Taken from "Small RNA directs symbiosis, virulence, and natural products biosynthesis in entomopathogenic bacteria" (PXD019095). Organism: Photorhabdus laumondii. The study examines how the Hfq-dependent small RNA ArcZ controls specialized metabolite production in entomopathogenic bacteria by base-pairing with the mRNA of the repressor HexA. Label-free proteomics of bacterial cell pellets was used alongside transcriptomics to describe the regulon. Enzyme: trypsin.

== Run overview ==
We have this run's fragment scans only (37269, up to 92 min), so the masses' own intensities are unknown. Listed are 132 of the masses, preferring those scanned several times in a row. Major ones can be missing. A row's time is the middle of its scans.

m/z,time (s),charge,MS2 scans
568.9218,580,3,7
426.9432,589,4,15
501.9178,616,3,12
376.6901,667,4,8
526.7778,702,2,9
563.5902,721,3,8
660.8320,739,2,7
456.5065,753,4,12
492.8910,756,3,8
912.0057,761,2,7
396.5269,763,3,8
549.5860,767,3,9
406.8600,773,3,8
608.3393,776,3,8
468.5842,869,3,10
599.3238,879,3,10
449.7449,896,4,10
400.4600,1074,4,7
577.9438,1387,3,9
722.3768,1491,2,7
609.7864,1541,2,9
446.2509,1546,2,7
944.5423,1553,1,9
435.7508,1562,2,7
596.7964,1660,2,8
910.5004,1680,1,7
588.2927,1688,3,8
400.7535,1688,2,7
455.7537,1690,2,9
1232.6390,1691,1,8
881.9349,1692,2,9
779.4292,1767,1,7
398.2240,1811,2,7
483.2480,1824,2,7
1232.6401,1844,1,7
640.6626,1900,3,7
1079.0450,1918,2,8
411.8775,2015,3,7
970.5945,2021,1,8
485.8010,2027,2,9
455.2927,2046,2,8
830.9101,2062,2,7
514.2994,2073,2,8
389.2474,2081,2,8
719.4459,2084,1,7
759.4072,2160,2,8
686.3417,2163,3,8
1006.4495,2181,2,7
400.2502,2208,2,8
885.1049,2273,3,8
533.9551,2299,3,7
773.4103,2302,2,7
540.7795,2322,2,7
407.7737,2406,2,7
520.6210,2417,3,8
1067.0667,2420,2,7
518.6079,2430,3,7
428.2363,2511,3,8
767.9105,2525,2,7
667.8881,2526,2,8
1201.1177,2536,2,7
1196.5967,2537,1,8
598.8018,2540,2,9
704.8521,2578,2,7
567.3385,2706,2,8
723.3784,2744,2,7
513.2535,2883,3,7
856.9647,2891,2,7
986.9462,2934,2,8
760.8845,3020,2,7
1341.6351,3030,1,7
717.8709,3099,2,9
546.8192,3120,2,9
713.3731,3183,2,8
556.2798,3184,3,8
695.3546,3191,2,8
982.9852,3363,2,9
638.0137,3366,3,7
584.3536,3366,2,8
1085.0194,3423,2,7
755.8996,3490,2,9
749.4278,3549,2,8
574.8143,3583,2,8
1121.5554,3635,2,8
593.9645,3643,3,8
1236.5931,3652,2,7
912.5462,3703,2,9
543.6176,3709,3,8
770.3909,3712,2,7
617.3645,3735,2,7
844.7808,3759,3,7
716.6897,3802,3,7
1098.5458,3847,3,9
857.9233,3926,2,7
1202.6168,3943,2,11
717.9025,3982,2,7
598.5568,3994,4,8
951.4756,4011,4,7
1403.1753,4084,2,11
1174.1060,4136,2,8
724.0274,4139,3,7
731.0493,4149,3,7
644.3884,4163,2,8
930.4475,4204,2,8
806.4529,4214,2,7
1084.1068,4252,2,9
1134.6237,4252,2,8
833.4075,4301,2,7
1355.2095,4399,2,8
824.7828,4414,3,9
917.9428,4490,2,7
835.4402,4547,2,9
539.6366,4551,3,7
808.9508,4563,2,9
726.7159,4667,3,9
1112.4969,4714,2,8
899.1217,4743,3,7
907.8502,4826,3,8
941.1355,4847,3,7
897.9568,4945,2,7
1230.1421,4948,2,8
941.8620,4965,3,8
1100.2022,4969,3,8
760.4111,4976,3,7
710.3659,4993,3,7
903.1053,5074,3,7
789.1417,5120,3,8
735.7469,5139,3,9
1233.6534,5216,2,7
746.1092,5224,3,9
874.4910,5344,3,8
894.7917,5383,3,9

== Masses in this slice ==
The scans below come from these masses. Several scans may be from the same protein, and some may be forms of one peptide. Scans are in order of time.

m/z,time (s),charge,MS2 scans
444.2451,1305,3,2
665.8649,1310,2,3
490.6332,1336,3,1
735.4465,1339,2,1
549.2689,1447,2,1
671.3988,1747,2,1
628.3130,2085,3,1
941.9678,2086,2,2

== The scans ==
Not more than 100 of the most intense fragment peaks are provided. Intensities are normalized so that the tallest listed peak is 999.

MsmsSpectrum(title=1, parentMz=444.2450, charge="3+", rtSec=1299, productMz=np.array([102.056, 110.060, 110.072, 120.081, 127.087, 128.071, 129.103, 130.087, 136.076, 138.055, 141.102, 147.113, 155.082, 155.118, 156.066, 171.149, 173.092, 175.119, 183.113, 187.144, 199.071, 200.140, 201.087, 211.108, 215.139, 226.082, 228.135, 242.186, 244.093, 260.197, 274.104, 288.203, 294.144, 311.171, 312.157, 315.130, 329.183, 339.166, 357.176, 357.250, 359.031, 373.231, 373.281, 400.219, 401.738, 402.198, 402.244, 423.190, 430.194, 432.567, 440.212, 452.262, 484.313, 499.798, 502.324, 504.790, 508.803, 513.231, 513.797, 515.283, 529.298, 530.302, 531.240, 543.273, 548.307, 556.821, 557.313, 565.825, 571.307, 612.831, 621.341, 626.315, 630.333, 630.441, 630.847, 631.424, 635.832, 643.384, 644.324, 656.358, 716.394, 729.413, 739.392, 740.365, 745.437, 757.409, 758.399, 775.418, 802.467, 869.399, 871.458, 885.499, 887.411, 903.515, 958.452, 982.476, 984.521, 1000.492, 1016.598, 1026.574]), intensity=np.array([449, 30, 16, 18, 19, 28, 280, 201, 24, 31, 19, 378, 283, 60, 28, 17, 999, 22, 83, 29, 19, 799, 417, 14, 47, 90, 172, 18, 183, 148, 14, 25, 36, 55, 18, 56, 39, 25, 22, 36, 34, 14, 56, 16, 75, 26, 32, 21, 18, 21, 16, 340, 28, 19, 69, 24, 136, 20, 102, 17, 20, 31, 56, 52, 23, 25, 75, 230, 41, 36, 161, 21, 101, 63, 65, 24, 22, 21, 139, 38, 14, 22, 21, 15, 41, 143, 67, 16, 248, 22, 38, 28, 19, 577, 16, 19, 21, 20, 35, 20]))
Peptide call: AENITGDKEILK (99%)
Source protein: Protein YebF (yebF, Q7N3M3)
Fragment ions: 102.056 -> imm(E); 129.103 -> y1-H2O; 130.087 -> y1-NH3; 147.113 -> y1; 173.092 -> a2; 187.144 -> y3++; 200.140 -> internal-NI-CO; 201.087 -> b2; 215.139 -> internal-IT; 226.082 -> internal-EN-H2O; 228.135 -> internal-NI; 242.186 -> y2-H2O; 244.093 -> internal-EN; 260.197 -> y2; 274.104 -> internal-TGD; 311.171 -> internal-NIT-H2O; 315.130 -> b3; 329.183 -> internal-NIT; 339.166 -> internal-ENI-H2O; 357.176 -> internal-ENI; 373.231 -> y6++; 373.281 -> y3; 401.738 -> y7++; 402.198 -> internal-TGDK; 402.244 -> y7++ M+1; 430.194 -> internal-GDKE; 452.262 -> y8++; 484.313 -> y4-H2O; 499.798 -> y9-H2O++; 502.324 -> y4; 508.803 -> y9++; 556.821 -> y10-H2O++; 557.313 -> y10-NH3++; 565.825 -> y10++; 621.341 -> y11-H2O++; 802.467 -> y7; 885.499 -> y8-H2O; 903.515 -> y8; 958.452 -> b9; 1016.598 -> y9

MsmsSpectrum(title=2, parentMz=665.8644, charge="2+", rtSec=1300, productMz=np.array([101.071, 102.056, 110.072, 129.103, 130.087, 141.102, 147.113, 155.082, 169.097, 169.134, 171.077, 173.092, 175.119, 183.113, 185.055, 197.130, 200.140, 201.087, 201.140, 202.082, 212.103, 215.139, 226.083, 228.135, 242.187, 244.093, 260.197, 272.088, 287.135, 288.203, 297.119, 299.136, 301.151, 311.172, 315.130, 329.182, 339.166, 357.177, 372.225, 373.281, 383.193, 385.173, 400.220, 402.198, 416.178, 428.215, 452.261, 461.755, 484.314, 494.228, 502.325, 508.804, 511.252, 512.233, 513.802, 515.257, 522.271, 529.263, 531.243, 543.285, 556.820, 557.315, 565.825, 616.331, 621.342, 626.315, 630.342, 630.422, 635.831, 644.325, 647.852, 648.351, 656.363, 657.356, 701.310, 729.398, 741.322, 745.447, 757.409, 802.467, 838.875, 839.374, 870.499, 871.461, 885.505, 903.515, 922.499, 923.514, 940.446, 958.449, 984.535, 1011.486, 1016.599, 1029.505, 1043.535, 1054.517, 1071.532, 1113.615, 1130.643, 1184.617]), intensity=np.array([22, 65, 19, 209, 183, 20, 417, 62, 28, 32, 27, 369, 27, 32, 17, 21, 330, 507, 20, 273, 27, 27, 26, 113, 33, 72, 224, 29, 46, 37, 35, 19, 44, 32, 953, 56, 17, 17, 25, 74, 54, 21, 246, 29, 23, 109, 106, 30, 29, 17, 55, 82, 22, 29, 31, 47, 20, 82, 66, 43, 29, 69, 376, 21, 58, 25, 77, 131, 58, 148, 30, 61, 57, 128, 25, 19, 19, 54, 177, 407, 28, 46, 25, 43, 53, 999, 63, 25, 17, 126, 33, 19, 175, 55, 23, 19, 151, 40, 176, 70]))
The same neutral mass as scan 1, in a different charge state and at about the same time. Recurring here: that scan's y3, y4, y7, y8, y8++, y9, y9++ and y10++.
Peptide call: AENITGDKEILK (99%)
Source protein: Protein YebF (yebF, Q7N3M3)
Fragment ions: 102.056 -> imm(E); 129.103 -> y1-H2O; 130.087 -> y1-NH3; 147.113 -> y1; 173.092 -> a2; 197.130 -> internal-IT-H2O; 200.140 -> internal-NI-CO; 201.087 -> b2; 201.140 -> internal-NI-CO M+1; 215.139 -> internal-IT; 226.083 -> internal-EN-H2O; 228.135 -> internal-NI; 242.187 -> y2-H2O; 244.093 -> internal-EN; 260.197 -> y2; 287.135 -> a3; 297.119 -> b3-H2O; 301.151 -> internal-GDK; 311.172 -> internal-NIT-H2O; 315.130 -> b3; 329.182 -> internal-NIT; 339.166 -> internal-ENI-H2O; 357.177 -> internal-ENI; 373.281 -> y3; 400.220 -> a4; 402.198 -> internal-TGDK; 428.215 -> b4; 452.261 -> y8++; 484.314 -> y4-H2O; 502.325 -> y4; 508.804 -> y9++; 511.252 -> b5-H2O; 512.233 -> b5-NH3; 529.263 -> b5; 556.820 -> y10-H2O++; 557.315 -> y10-NH3++; 565.825 -> y10++; 621.342 -> y11-H2O++; 630.342 -> y11++; 630.422 -> y5; 657.356 -> precursor-NH3++; 701.310 -> b7; 745.447 -> y6; 802.467 -> y7; 885.505 -> y8-H2O; 903.515 -> y8; 940.446 -> b9-H2O; 958.449 -> b9; 1016.599 -> y9; 1043.535 -> a10; 1071.532 -> b10; 1113.615 -> y10-NH3; 1130.643 -> y10; 1184.617 -> b11

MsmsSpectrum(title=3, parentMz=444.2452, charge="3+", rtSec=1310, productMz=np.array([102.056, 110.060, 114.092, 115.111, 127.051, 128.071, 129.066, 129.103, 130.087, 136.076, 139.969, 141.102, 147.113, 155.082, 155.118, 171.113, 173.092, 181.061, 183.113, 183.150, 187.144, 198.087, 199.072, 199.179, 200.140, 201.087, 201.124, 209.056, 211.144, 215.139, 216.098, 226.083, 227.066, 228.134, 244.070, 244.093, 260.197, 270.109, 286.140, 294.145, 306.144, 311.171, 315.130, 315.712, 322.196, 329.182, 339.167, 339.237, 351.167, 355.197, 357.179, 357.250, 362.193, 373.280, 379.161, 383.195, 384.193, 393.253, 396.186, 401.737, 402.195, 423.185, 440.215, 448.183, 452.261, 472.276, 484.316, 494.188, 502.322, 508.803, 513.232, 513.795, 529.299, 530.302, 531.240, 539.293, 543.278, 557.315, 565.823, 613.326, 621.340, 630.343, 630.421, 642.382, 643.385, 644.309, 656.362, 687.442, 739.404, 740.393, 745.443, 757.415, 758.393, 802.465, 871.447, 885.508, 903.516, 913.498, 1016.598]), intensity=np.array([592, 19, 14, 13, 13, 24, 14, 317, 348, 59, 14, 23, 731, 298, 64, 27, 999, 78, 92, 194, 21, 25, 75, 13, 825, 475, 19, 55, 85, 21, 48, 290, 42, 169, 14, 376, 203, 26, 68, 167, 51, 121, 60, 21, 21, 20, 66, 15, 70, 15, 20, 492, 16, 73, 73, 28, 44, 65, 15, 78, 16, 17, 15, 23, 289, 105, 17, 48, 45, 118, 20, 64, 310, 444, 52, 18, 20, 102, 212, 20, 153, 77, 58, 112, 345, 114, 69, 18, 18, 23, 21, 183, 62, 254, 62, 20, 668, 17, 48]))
Same neutral mass as scan 2, in a different charge state and at about the same time. Recurring here: that scan's y6, y7, y8, y8++, y9, y9++, y10++ and y11++.
Peptide call: AENITGDKEILK (99%)
Source protein: Protein YebF (yebF, Q7N3M3)
Fragment ions: 102.056 -> imm(E); 129.103 -> y1-H2O; 130.087 -> y1-NH3; 147.113 -> y1; 173.092 -> a2; 187.144 -> y3++; 200.140 -> internal-NI-CO; 201.087 -> b2; 215.139 -> internal-IT; 228.134 -> internal-NI; 260.197 -> y2; 311.171 -> internal-NIT-H2O; 315.130 -> b3; 315.712 -> y5++; 329.182 -> internal-NIT; 373.280 -> y3; 401.737 -> y7++; 402.195 -> internal-TGDK; 452.261 -> y8++; 484.316 -> y4-H2O; 502.322 -> y4; 508.803 -> y9++; 557.315 -> y10-NH3++; 565.823 -> y10++; 621.340 -> y11-H2O++; 630.343 -> y11++; 630.421 -> y5; 745.443 -> y6; 802.465 -> y7; 885.508 -> y8-H2O; 903.516 -> y8; 1016.598 -> y9
Probably mixed in: ENLGDPIK, charge 2, m/z 443.24; its peaks: 244.093 -> b2; 357.179 -> b3; 357.250 -> y3; 472.276 -> y4; 529.299 -> y5; 642.382 -> y6

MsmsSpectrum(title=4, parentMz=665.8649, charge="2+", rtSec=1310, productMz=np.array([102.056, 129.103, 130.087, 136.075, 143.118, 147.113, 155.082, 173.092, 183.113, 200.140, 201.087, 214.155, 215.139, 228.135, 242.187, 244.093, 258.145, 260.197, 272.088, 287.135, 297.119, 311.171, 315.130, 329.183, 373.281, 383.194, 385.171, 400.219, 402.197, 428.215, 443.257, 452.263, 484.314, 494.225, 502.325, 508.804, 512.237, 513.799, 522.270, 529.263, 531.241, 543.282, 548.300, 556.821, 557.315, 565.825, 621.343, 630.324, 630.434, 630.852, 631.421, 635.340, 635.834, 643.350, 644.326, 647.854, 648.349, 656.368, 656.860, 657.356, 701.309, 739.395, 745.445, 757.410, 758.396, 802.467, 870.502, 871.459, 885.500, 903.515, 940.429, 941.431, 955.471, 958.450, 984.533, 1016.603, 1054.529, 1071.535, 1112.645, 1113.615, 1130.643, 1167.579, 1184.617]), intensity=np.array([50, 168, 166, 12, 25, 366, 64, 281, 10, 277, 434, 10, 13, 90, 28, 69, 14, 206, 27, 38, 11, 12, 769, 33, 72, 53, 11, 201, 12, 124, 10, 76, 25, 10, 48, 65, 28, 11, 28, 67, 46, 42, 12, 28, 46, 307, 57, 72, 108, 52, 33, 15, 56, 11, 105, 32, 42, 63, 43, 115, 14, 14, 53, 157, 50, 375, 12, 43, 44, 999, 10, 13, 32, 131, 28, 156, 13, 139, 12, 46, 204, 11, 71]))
The same precursor as scan 2 and at about the same time. The peaks in common include that scan's y6, y7, y8, y8++, y9, y9++, y10 and y10++.
Peptide call: AENITGDKEILK (99%)
Source protein: Protein YebF (yebF, Q7N3M3)
Fragment ions: 102.056 -> imm(E); 129.103 -> y1-H2O; 130.087 -> y1-NH3; 147.113 -> y1; 173.092 -> a2; 200.140 -> internal-NI-CO; 201.087 -> b2; 215.139 -> internal-IT; 228.135 -> internal-NI; 242.187 -> y2-H2O; 244.093 -> internal-EN; 258.145 -> internal-KE; 260.197 -> y2; 287.135 -> a3; 297.119 -> b3-H2O; 311.171 -> internal-NIT-H2O; 315.130 -> b3; 329.183 -> internal-NIT; 373.281 -> y3; 400.219 -> a4; 402.197 -> internal-TGDK; 428.215 -> b4; 443.257 -> y8-H2O++; 452.263 -> y8++; 484.314 -> y4-H2O; 502.325 -> y4; 508.804 -> y9++; 512.237 -> b5-NH3; 529.263 -> b5; 556.821 -> y10-H2O++; 557.315 -> y10-NH3++; 565.825 -> y10++; 621.343 -> y11-H2O++; 656.860 -> precursor-H2O++; 657.356 -> precursor-NH3++; 701.309 -> b7; 745.445 -> y6; 802.467 -> y7; 885.500 -> y8-H2O; 903.515 -> y8; 940.429 -> b9-H2O; 941.431 -> b9-NH3; 958.450 -> b9; 1016.603 -> y9; 1071.535 -> b10; 1113.615 -> y10-NH3; 1130.643 -> y10; 1184.617 -> b11

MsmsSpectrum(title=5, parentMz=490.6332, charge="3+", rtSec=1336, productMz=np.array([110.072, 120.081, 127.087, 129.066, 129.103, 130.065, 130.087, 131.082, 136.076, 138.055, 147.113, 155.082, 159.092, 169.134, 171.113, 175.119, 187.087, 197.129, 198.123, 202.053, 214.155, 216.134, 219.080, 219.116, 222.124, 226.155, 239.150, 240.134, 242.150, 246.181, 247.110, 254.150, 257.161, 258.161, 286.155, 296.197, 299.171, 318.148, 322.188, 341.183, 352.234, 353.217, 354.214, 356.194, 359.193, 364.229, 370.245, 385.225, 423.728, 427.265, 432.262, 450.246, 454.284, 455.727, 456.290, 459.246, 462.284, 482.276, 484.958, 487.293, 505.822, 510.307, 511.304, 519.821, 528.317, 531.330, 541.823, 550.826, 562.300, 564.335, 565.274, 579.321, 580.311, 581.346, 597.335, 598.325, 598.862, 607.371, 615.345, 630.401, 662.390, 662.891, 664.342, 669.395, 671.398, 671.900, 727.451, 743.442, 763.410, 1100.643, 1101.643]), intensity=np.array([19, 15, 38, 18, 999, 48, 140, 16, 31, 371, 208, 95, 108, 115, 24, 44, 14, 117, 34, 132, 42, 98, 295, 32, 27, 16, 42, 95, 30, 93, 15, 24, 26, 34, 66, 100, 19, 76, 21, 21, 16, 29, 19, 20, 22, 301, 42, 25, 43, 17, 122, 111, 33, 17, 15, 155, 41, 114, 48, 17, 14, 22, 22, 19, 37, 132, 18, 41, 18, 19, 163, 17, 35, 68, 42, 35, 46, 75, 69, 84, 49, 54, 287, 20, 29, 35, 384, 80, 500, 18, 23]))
Peptide call: KQLGTSKPVVWVK (99%)
Source protein: Protein YebF (yebF, Q7N3M3)
Fragment ions: 120.081 -> b2-H2O++; 129.103 -> y1-H2O; 130.087 -> y1-NH3; 147.113 -> y1; 159.092 -> imm(W); 239.150 -> b2-H2O; 240.134 -> b2-NH3; 246.181 -> y2; 257.161 -> b2; 296.197 -> internal-PVV; 299.171 -> b6-H2O++; 352.234 -> b3-H2O; 353.217 -> b3-NH3; 359.193 -> internal-LGTS; 364.229 -> y6++; 370.245 -> b3; 385.225 -> internal-VVW; 427.265 -> b4; 432.262 -> y3; 482.276 -> internal-PVVW; 484.958 -> precursor-NH3+++; 510.307 -> b5-H2O; 519.821 -> b10++; 528.317 -> b5; 531.330 -> y4; 541.823 -> y10-H2O++; 550.826 -> y10++; 581.346 -> internal-PVVWV; 597.335 -> b6-H2O; 598.325 -> b6-NH3; 598.862 -> y11-NH3++; 607.371 -> y11++; 615.345 -> b6; 630.401 -> y5; 662.390 -> b12++; 662.891 -> y12-NH3++; 671.398 -> y12++; 671.900 -> y12++ M+1; 727.451 -> y6; 743.442 -> b7; 1100.643 -> y10; 1101.643 -> y10 M+1

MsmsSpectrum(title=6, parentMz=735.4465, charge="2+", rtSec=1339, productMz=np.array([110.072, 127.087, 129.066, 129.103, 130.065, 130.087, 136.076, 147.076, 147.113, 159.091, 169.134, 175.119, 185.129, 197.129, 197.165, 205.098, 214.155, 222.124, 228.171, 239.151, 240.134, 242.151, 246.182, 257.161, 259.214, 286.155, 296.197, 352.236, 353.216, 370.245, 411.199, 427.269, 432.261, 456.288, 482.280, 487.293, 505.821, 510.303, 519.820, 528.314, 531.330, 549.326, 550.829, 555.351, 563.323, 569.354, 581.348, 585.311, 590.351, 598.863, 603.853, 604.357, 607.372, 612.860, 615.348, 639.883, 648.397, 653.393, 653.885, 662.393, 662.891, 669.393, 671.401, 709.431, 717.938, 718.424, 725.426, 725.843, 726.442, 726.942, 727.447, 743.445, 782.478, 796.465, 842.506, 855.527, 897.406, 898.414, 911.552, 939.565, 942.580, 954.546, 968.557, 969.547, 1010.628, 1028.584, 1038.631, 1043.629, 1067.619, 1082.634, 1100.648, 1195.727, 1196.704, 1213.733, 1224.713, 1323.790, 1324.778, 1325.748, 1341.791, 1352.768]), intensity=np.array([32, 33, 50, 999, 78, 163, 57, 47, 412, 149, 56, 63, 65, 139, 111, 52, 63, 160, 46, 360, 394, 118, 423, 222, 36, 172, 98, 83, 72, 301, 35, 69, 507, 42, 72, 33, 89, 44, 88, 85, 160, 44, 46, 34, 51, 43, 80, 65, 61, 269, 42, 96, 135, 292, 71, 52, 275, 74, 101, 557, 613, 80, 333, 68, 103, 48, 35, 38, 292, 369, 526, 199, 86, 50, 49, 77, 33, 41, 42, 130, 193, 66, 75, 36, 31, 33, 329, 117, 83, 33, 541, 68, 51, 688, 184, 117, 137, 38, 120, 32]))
Same neutral mass as scan 5, in a different charge state and at about the same time. Recurring here: scan 5's y2, y3, y4, y6, y10, y10++, y11++ and y12++.
Peptide call: KQLGTSKPVVWVK (99%)
Source protein: Protein YebF (yebF, Q7N3M3)
Fragment ions: 129.103 -> y1-H2O; 130.087 -> y1-NH3; 147.113 -> y1; 159.091 -> imm(W); 169.134 -> internal-PV-CO; 197.129 -> internal-PV; 214.155 -> internal-QL-CO; 228.171 -> y2-H2O; 239.151 -> b2-H2O; 240.134 -> b2-NH3; 242.151 -> internal-QL; 246.182 -> y2; 257.161 -> b2; 286.155 -> internal-VW; 296.197 -> internal-PVV; 352.236 -> b3-H2O; 353.216 -> b3-NH3; 370.245 -> b3; 427.269 -> b4; 432.261 -> y3; 482.280 -> internal-PVVW; 510.303 -> b5-H2O; 519.820 -> b10++; 528.314 -> b5; 531.330 -> y4; 550.829 -> y10++; 581.348 -> internal-PVVWV; 598.863 -> y11-NH3++; 603.853 -> b11-H2O++; 607.372 -> y11++; 612.860 -> b11++; 615.348 -> b6; 653.393 -> b12-H2O++; 653.885 -> b12-NH3++; 662.393 -> b12++; 662.891 -> y12-NH3++; 671.401 -> y12++; 725.426 -> b7-H2O; 726.442 -> precursor-H2O++; 726.942 -> precursor-H2O++ M+1; 727.447 -> y6; 743.445 -> b7; 939.565 -> b9; 942.580 -> y8; 1010.628 -> a10; 1038.631 -> b10; 1043.629 -> y9; 1082.634 -> y10-H2O; 1100.648 -> y10; 1195.727 -> y11-H2O; 1196.704 -> y11-NH3; 1213.733 -> y11; 1224.713 -> b11; 1323.790 -> b12; 1324.778 -> b12 M+1; 1341.791 -> y12

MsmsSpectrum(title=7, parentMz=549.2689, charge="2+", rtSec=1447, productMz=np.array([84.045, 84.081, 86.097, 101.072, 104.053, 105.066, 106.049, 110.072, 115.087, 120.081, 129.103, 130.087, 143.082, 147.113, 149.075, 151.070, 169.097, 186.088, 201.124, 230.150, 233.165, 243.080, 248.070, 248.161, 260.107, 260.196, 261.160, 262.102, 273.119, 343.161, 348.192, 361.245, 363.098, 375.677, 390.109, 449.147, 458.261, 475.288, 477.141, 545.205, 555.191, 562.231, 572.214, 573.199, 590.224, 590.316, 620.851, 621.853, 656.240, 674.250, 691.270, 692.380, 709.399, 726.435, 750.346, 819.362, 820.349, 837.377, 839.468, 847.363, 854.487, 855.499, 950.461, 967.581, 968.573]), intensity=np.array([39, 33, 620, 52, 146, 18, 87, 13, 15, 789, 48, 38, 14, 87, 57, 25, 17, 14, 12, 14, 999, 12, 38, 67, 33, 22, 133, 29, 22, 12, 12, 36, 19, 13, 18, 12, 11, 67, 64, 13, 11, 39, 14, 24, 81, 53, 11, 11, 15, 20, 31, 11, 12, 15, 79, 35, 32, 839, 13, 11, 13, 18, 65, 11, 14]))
Peptide call: FISC(cam)DNLTK (99%)
Source protein: Protein YebF (yebF, Q7N3M3)
Fragment ions: 84.081 -> imm(K-NH3); 86.097 -> imm(L/I); 120.081 -> imm(F); 129.103 -> y1-H2O; 130.087 -> y1-NH3; 147.113 -> y1; 201.124 -> internal-IS; 230.150 -> y2-H2O; 233.165 -> a2; 248.070 -> internal-SC(cam); 248.161 -> y2; 261.160 -> b2; 343.161 -> internal-DNL; 348.192 -> b3; 361.245 -> y3; 363.098 -> internal-SC(cam)D; 375.677 -> y6++; 390.109 -> internal-C(cam)DN; 458.261 -> y4-NH3; 475.288 -> y4; 477.141 -> internal-SC(cam)DN; 590.316 -> y5; 750.346 -> y6; 819.362 -> y7-H2O; 820.349 -> y7-NH3; 837.377 -> y7; 950.461 -> y8

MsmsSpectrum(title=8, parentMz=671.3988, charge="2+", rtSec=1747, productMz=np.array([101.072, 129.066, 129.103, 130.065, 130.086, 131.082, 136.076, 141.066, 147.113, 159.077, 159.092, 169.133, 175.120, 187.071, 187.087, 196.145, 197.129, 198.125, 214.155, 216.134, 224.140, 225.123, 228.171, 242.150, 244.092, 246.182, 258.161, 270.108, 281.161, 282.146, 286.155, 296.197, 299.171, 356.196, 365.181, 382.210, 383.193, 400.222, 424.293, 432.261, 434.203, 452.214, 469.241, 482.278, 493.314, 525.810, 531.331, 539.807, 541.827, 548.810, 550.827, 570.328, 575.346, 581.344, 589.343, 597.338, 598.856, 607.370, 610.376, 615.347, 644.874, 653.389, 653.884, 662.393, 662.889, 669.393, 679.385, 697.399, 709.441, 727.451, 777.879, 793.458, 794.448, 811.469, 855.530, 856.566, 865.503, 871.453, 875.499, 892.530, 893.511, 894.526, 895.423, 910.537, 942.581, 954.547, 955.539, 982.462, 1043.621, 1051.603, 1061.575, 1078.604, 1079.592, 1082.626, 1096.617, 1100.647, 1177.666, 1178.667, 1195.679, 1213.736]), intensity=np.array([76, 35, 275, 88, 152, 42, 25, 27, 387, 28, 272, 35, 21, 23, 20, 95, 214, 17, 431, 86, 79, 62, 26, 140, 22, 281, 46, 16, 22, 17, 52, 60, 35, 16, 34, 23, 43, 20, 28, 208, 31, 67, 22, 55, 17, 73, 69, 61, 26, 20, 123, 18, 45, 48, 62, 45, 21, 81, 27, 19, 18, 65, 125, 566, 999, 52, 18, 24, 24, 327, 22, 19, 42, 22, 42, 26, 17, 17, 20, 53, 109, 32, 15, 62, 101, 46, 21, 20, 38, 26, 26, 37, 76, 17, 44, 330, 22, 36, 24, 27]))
Compared with scan 5, the neutral mass is about 128.09 Da lighter. Shared peaks include that scan's y1, y2, y3, y4, y6, y10, y10++ and y11++. Moved by the same mass: that scan's b3 to 242.150 (b2 here), b4 to 299.171 (b3 here), b5 to 400.222 (b4 here), b7 to 615.347 (b6 here).
Peptide call: QLGTSKPVVWVK (99%)
Source protein: Protein YebF (yebF, Q7N3M3)
Fragment ions: 101.072 -> a1; 129.103 -> y1-H2O; 130.086 -> y1-NH3; 131.082 -> internal-GT-CO; 141.066 -> internal-GT-H2O; 147.113 -> y1; 159.077 -> internal-GT; 159.092 -> imm(W); 169.133 -> internal-PV-CO; 197.129 -> internal-PV; 198.125 -> internal-SK-H2O; 214.155 -> a2; 216.134 -> internal-SK; 224.140 -> b2-H2O; 225.123 -> b2-NH3; 228.171 -> y2-H2O; 242.150 -> b2; 246.182 -> y2; 258.161 -> internal-VW-CO; 281.161 -> b3-H2O; 282.146 -> b3-NH3; 286.155 -> internal-VW; 296.197 -> internal-PVV; 299.171 -> b3; 382.210 -> b4-H2O; 383.193 -> b4-NH3; 400.222 -> b4; 424.293 -> internal-KPVV; 432.261 -> y3; 469.241 -> b5-H2O; 482.278 -> internal-PVVW; 531.331 -> y4; 539.807 -> b10-H2O++; 541.827 -> y10-H2O++; 548.810 -> b10++; 550.827 -> y10++; 581.344 -> internal-PVVWV; 589.343 -> b11-H2O++; 597.338 -> b6-H2O; 598.856 -> y11-NH3++; 607.370 -> y11++; 615.347 -> b6; 662.393 -> precursor-H2O++; 662.889 -> precursor-NH3++; 727.451 -> y6; 793.458 -> b8-H2O; 794.448 -> b8-NH3; 811.469 -> b8; 892.530 -> b9-H2O; 893.511 -> b9-NH3; 894.526 -> b9-NH3 M+1; 910.537 -> b9; 942.581 -> y8; 1043.621 -> y9; 1078.604 -> b10-H2O; 1079.592 -> b10-NH3; 1096.617 -> b10; 1100.647 -> y10; 1177.666 -> b11-H2O; 1178.667 -> b11-NH3; 1195.679 -> b11; 1213.736 -> y11

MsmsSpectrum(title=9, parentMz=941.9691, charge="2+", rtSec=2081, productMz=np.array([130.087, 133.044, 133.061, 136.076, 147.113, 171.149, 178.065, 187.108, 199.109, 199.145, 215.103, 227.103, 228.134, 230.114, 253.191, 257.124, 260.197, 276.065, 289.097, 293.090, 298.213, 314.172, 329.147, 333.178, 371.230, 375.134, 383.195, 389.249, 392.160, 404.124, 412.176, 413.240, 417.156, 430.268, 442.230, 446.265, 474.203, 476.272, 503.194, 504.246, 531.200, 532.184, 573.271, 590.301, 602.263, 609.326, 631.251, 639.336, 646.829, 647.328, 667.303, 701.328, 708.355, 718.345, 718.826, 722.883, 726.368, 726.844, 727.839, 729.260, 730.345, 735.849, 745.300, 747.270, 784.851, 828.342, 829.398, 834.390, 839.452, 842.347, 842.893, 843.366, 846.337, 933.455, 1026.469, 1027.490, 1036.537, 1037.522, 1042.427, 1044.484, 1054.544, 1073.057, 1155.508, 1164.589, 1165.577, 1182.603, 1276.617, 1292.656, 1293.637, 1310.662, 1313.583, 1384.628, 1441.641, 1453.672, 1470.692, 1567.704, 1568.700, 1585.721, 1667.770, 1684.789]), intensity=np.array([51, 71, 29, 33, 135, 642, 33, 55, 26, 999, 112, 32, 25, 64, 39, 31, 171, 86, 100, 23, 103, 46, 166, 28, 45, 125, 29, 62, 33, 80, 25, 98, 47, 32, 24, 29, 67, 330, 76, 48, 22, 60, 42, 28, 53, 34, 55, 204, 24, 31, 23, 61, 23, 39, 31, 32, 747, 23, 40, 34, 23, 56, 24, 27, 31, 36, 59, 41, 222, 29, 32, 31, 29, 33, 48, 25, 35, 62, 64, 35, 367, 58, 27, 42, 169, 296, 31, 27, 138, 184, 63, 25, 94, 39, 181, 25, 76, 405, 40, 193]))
Peptide call: VVVDC(cam)QQNTISYSELK (99%)
Source protein: Protein YebF (yebF, Q7N3M3)
Fragment ions: 130.087 -> y1-NH3; 133.044 -> imm(C(cam)); 136.076 -> imm(Y); 147.113 -> y1; 171.149 -> a2; 199.145 -> b2; 257.124 -> internal-QQ; 260.197 -> y2; 276.065 -> internal-DC(cam); 289.097 -> internal-C(cam)Q; 298.213 -> b3; 314.172 -> internal-VVD; 371.230 -> y3-H2O; 375.134 -> internal-VDC(cam); 404.124 -> internal-DC(cam)Q; 413.240 -> b4; 417.156 -> internal-C(cam)QQ; 474.203 -> internal-VVDC(cam); 476.272 -> y4; 503.194 -> internal-VDC(cam)Q; 531.200 -> internal-C(cam)QQN; 532.184 -> internal-DC(cam)QQ; 573.271 -> b5; 639.336 -> y5; 646.829 -> y11-H2O++; 647.328 -> y11-H2O++ M+1; 701.328 -> b6; 708.355 -> y6-H2O; 726.368 -> y6; 726.844 -> y12-H2O++; 735.849 -> y12++; 784.851 -> y13-NH3++; 834.390 -> y14-NH3++; 839.452 -> y7; 842.893 -> y14++; 933.455 -> precursor-NH3++; 1026.469 -> b9-H2O; 1036.537 -> y9-H2O; 1037.522 -> y9-NH3; 1044.484 -> b9; 1054.544 -> y9; 1164.589 -> y10-H2O; 1165.577 -> y10-NH3; 1182.603 -> y10; 1292.656 -> y11-H2O; 1293.637 -> y11-NH3; 1310.662 -> y11; 1453.672 -> y12-NH3; 1470.692 -> y12; 1567.704 -> y13-H2O; 1568.700 -> y13-NH3; 1585.721 -> y13; 1667.770 -> y14-NH3; 1684.789 -> y14
Probably mixed in: DVNIGAGTITC(cam)NYDGANK, charge 2, m/z 941.93; its peaks: 215.103 -> b2; 329.147 -> b3; 442.230 -> b4; 504.246 -> y5; 667.303 -> y6; 1042.427 -> y9; 1155.508 -> y10; 1313.583 -> y12; 1384.628 -> y13; 1441.641 -> y14

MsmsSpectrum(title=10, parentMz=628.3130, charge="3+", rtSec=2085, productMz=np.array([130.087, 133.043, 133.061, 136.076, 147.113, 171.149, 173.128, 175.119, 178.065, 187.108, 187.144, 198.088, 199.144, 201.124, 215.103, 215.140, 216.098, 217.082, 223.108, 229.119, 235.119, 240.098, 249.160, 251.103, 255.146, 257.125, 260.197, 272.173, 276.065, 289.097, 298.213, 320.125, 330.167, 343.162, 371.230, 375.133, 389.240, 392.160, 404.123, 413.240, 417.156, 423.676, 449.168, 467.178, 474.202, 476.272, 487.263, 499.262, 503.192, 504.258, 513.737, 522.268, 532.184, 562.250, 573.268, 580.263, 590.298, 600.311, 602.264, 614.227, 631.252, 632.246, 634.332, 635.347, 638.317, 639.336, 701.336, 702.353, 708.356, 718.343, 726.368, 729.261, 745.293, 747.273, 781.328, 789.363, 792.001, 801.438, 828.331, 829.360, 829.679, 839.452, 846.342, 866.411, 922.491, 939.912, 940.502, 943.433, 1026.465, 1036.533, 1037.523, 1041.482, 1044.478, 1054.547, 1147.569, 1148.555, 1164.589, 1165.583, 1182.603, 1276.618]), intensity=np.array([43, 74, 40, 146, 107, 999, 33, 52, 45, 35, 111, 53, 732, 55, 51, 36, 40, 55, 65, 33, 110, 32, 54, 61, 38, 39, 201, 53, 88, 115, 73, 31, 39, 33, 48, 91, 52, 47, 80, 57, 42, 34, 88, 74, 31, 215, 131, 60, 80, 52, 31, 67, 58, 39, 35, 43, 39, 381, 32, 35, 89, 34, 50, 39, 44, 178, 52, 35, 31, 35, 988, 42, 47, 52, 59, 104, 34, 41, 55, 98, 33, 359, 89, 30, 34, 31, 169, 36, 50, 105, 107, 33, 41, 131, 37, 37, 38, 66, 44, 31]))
Same neutral mass as scan 9, in a different charge state and at about the same time. Recurring here: that scan's y1, y2, y4, y5, y6, y7, y9 and y10.
Peptide call: VVVDC(cam)QQNTISYSELK (99%)
Source protein: Protein YebF (yebF, Q7N3M3)
Fragment ions: 130.087 -> y1-NH3; 133.043 -> imm(C(cam)); 136.076 -> imm(Y); 147.113 -> y1; 171.149 -> a2; 173.128 -> internal-IS-CO; 187.108 -> internal-VD-CO; 187.144 -> internal-TI-CO; 198.088 -> internal-NT-H2O; 199.144 -> b2; 201.124 -> internal-IS; 215.103 -> internal-VD; 215.140 -> internal-TI; 216.098 -> internal-NT; 217.082 -> internal-SE; 223.108 -> internal-SY-CO; 251.103 -> internal-SY; 257.125 -> internal-QQ; 260.197 -> y2; 276.065 -> internal-DC(cam); 289.097 -> internal-C(cam)Q; 298.213 -> b3; 330.167 -> internal-SEL; 371.230 -> y3-H2O; 375.133 -> internal-VDC(cam); 389.240 -> y3; 404.123 -> internal-DC(cam)Q; 413.240 -> b4; 417.156 -> internal-C(cam)QQ; 467.178 -> internal-SYSE; 474.202 -> internal-VVDC(cam); 476.272 -> y4; 503.192 -> internal-VDC(cam)Q; 532.184 -> internal-DC(cam)QQ; 573.268 -> b5; 639.336 -> y5; 701.336 -> b6; 708.356 -> y6-H2O; 726.368 -> y6; 839.452 -> y7; 922.491 -> y8-H2O; 940.502 -> y8; 943.433 -> b8; 1026.465 -> b9-H2O; 1036.533 -> y9-H2O; 1037.523 -> y9-NH3; 1044.478 -> b9; 1054.547 -> y9; 1164.589 -> y10-H2O; 1165.583 -> y10-NH3; 1182.603 -> y10

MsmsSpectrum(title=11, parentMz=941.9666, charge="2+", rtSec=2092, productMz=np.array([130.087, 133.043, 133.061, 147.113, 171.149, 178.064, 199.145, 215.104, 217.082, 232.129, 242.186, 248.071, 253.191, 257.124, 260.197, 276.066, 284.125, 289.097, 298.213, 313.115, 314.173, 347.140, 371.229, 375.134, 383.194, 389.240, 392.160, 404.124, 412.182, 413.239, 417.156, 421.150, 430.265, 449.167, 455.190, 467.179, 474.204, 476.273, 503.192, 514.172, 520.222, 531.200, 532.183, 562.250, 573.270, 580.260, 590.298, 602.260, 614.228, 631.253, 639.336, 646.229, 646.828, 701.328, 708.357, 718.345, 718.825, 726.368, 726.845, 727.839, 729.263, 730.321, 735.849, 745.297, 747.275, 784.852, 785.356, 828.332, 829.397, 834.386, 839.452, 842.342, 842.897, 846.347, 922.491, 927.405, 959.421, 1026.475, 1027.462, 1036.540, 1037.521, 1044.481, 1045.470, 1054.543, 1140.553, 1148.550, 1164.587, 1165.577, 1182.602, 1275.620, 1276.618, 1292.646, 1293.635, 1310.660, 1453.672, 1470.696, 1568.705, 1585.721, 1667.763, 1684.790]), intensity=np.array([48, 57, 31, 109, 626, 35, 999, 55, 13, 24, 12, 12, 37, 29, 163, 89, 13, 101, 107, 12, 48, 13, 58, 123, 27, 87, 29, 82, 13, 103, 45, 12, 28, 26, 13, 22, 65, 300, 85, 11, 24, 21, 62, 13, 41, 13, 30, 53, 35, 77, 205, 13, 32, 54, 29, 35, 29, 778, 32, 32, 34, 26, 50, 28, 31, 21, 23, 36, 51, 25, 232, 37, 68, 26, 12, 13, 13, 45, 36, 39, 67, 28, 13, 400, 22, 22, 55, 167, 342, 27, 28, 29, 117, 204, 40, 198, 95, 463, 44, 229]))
The same neutral mass as scan 10, in a different charge state and at about the same time. Shared peaks include that scan's y2, y3, y4, y5, y6, y7, y9 and y10.
Peptide call: VVVDC(cam)QQNTISYSELK (99%)
Source protein: Protein YebF (yebF, Q7N3M3)
Fragment ions: 130.087 -> y1-NH3; 133.043 -> imm(C(cam)); 147.113 -> y1; 171.149 -> a2; 199.145 -> b2; 215.104 -> internal-VD; 217.082 -> internal-SE; 242.186 -> y2-H2O; 248.071 -> internal-DC(cam)-CO; 257.124 -> internal-QQ; 260.197 -> y2; 276.066 -> internal-DC(cam); 289.097 -> internal-C(cam)Q; 298.213 -> b3; 314.173 -> internal-VVD; 371.229 -> y3-H2O; 375.134 -> internal-VDC(cam); 389.240 -> y3; 404.124 -> internal-DC(cam)Q; 413.239 -> b4; 417.156 -> internal-C(cam)QQ; 467.179 -> internal-SYSE; 474.204 -> internal-VVDC(cam); 476.273 -> y4; 503.192 -> internal-VDC(cam)Q; 531.200 -> internal-C(cam)QQN; 532.183 -> internal-DC(cam)QQ; 573.270 -> b5; 639.336 -> y5; 646.828 -> y11-H2O++; 701.328 -> b6; 708.357 -> y6-H2O; 726.368 -> y6; 726.845 -> y12-H2O++; 735.849 -> y12++; 784.852 -> y13-NH3++; 785.356 -> y13-NH3++ M+1; 834.386 -> y14-NH3++; 839.452 -> y7; 842.897 -> y14++; 922.491 -> y8-H2O; 1026.475 -> b9-H2O; 1027.462 -> b9-NH3; 1036.540 -> y9-H2O; 1037.521 -> y9-NH3; 1044.481 -> b9; 1045.470 -> b9 M+1; 1054.543 -> y9; 1164.587 -> y10-H2O; 1165.577 -> y10-NH3; 1182.602 -> y10; 1292.646 -> y11-H2O; 1293.635 -> y11-NH3; 1310.660 -> y11; 1453.672 -> y12-NH3; 1470.696 -> y12; 1568.705 -> y13-NH3; 1585.721 -> y13; 1667.763 -> y14-NH3; 1684.790 -> y14

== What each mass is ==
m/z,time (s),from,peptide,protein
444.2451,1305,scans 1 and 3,AENITGDKEILK,yebF
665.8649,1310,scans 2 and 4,AENITGDKEILK,yebF
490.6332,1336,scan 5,KQLGTSKPVVWVK,yebF
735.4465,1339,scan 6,KQLGTSKPVVWVK,yebF
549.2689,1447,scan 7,FISC(cam)DNLTK,yebF
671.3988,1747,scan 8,QLGTSKPVVWVK,yebF
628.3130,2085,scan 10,VVVDC(cam)QQNTISYSELK,yebF
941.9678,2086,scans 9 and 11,VVVDC(cam)QQNTISYSELK,yebF

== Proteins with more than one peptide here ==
- Scans 1, 2, 3, 4, 5, 6, 7, 8, 9, 10 and 11: 5 peptides of Protein YebF (yebF, Q7N3M3). These scans cover residues 37-45, 69-93 and 109-124 of its 124 residues.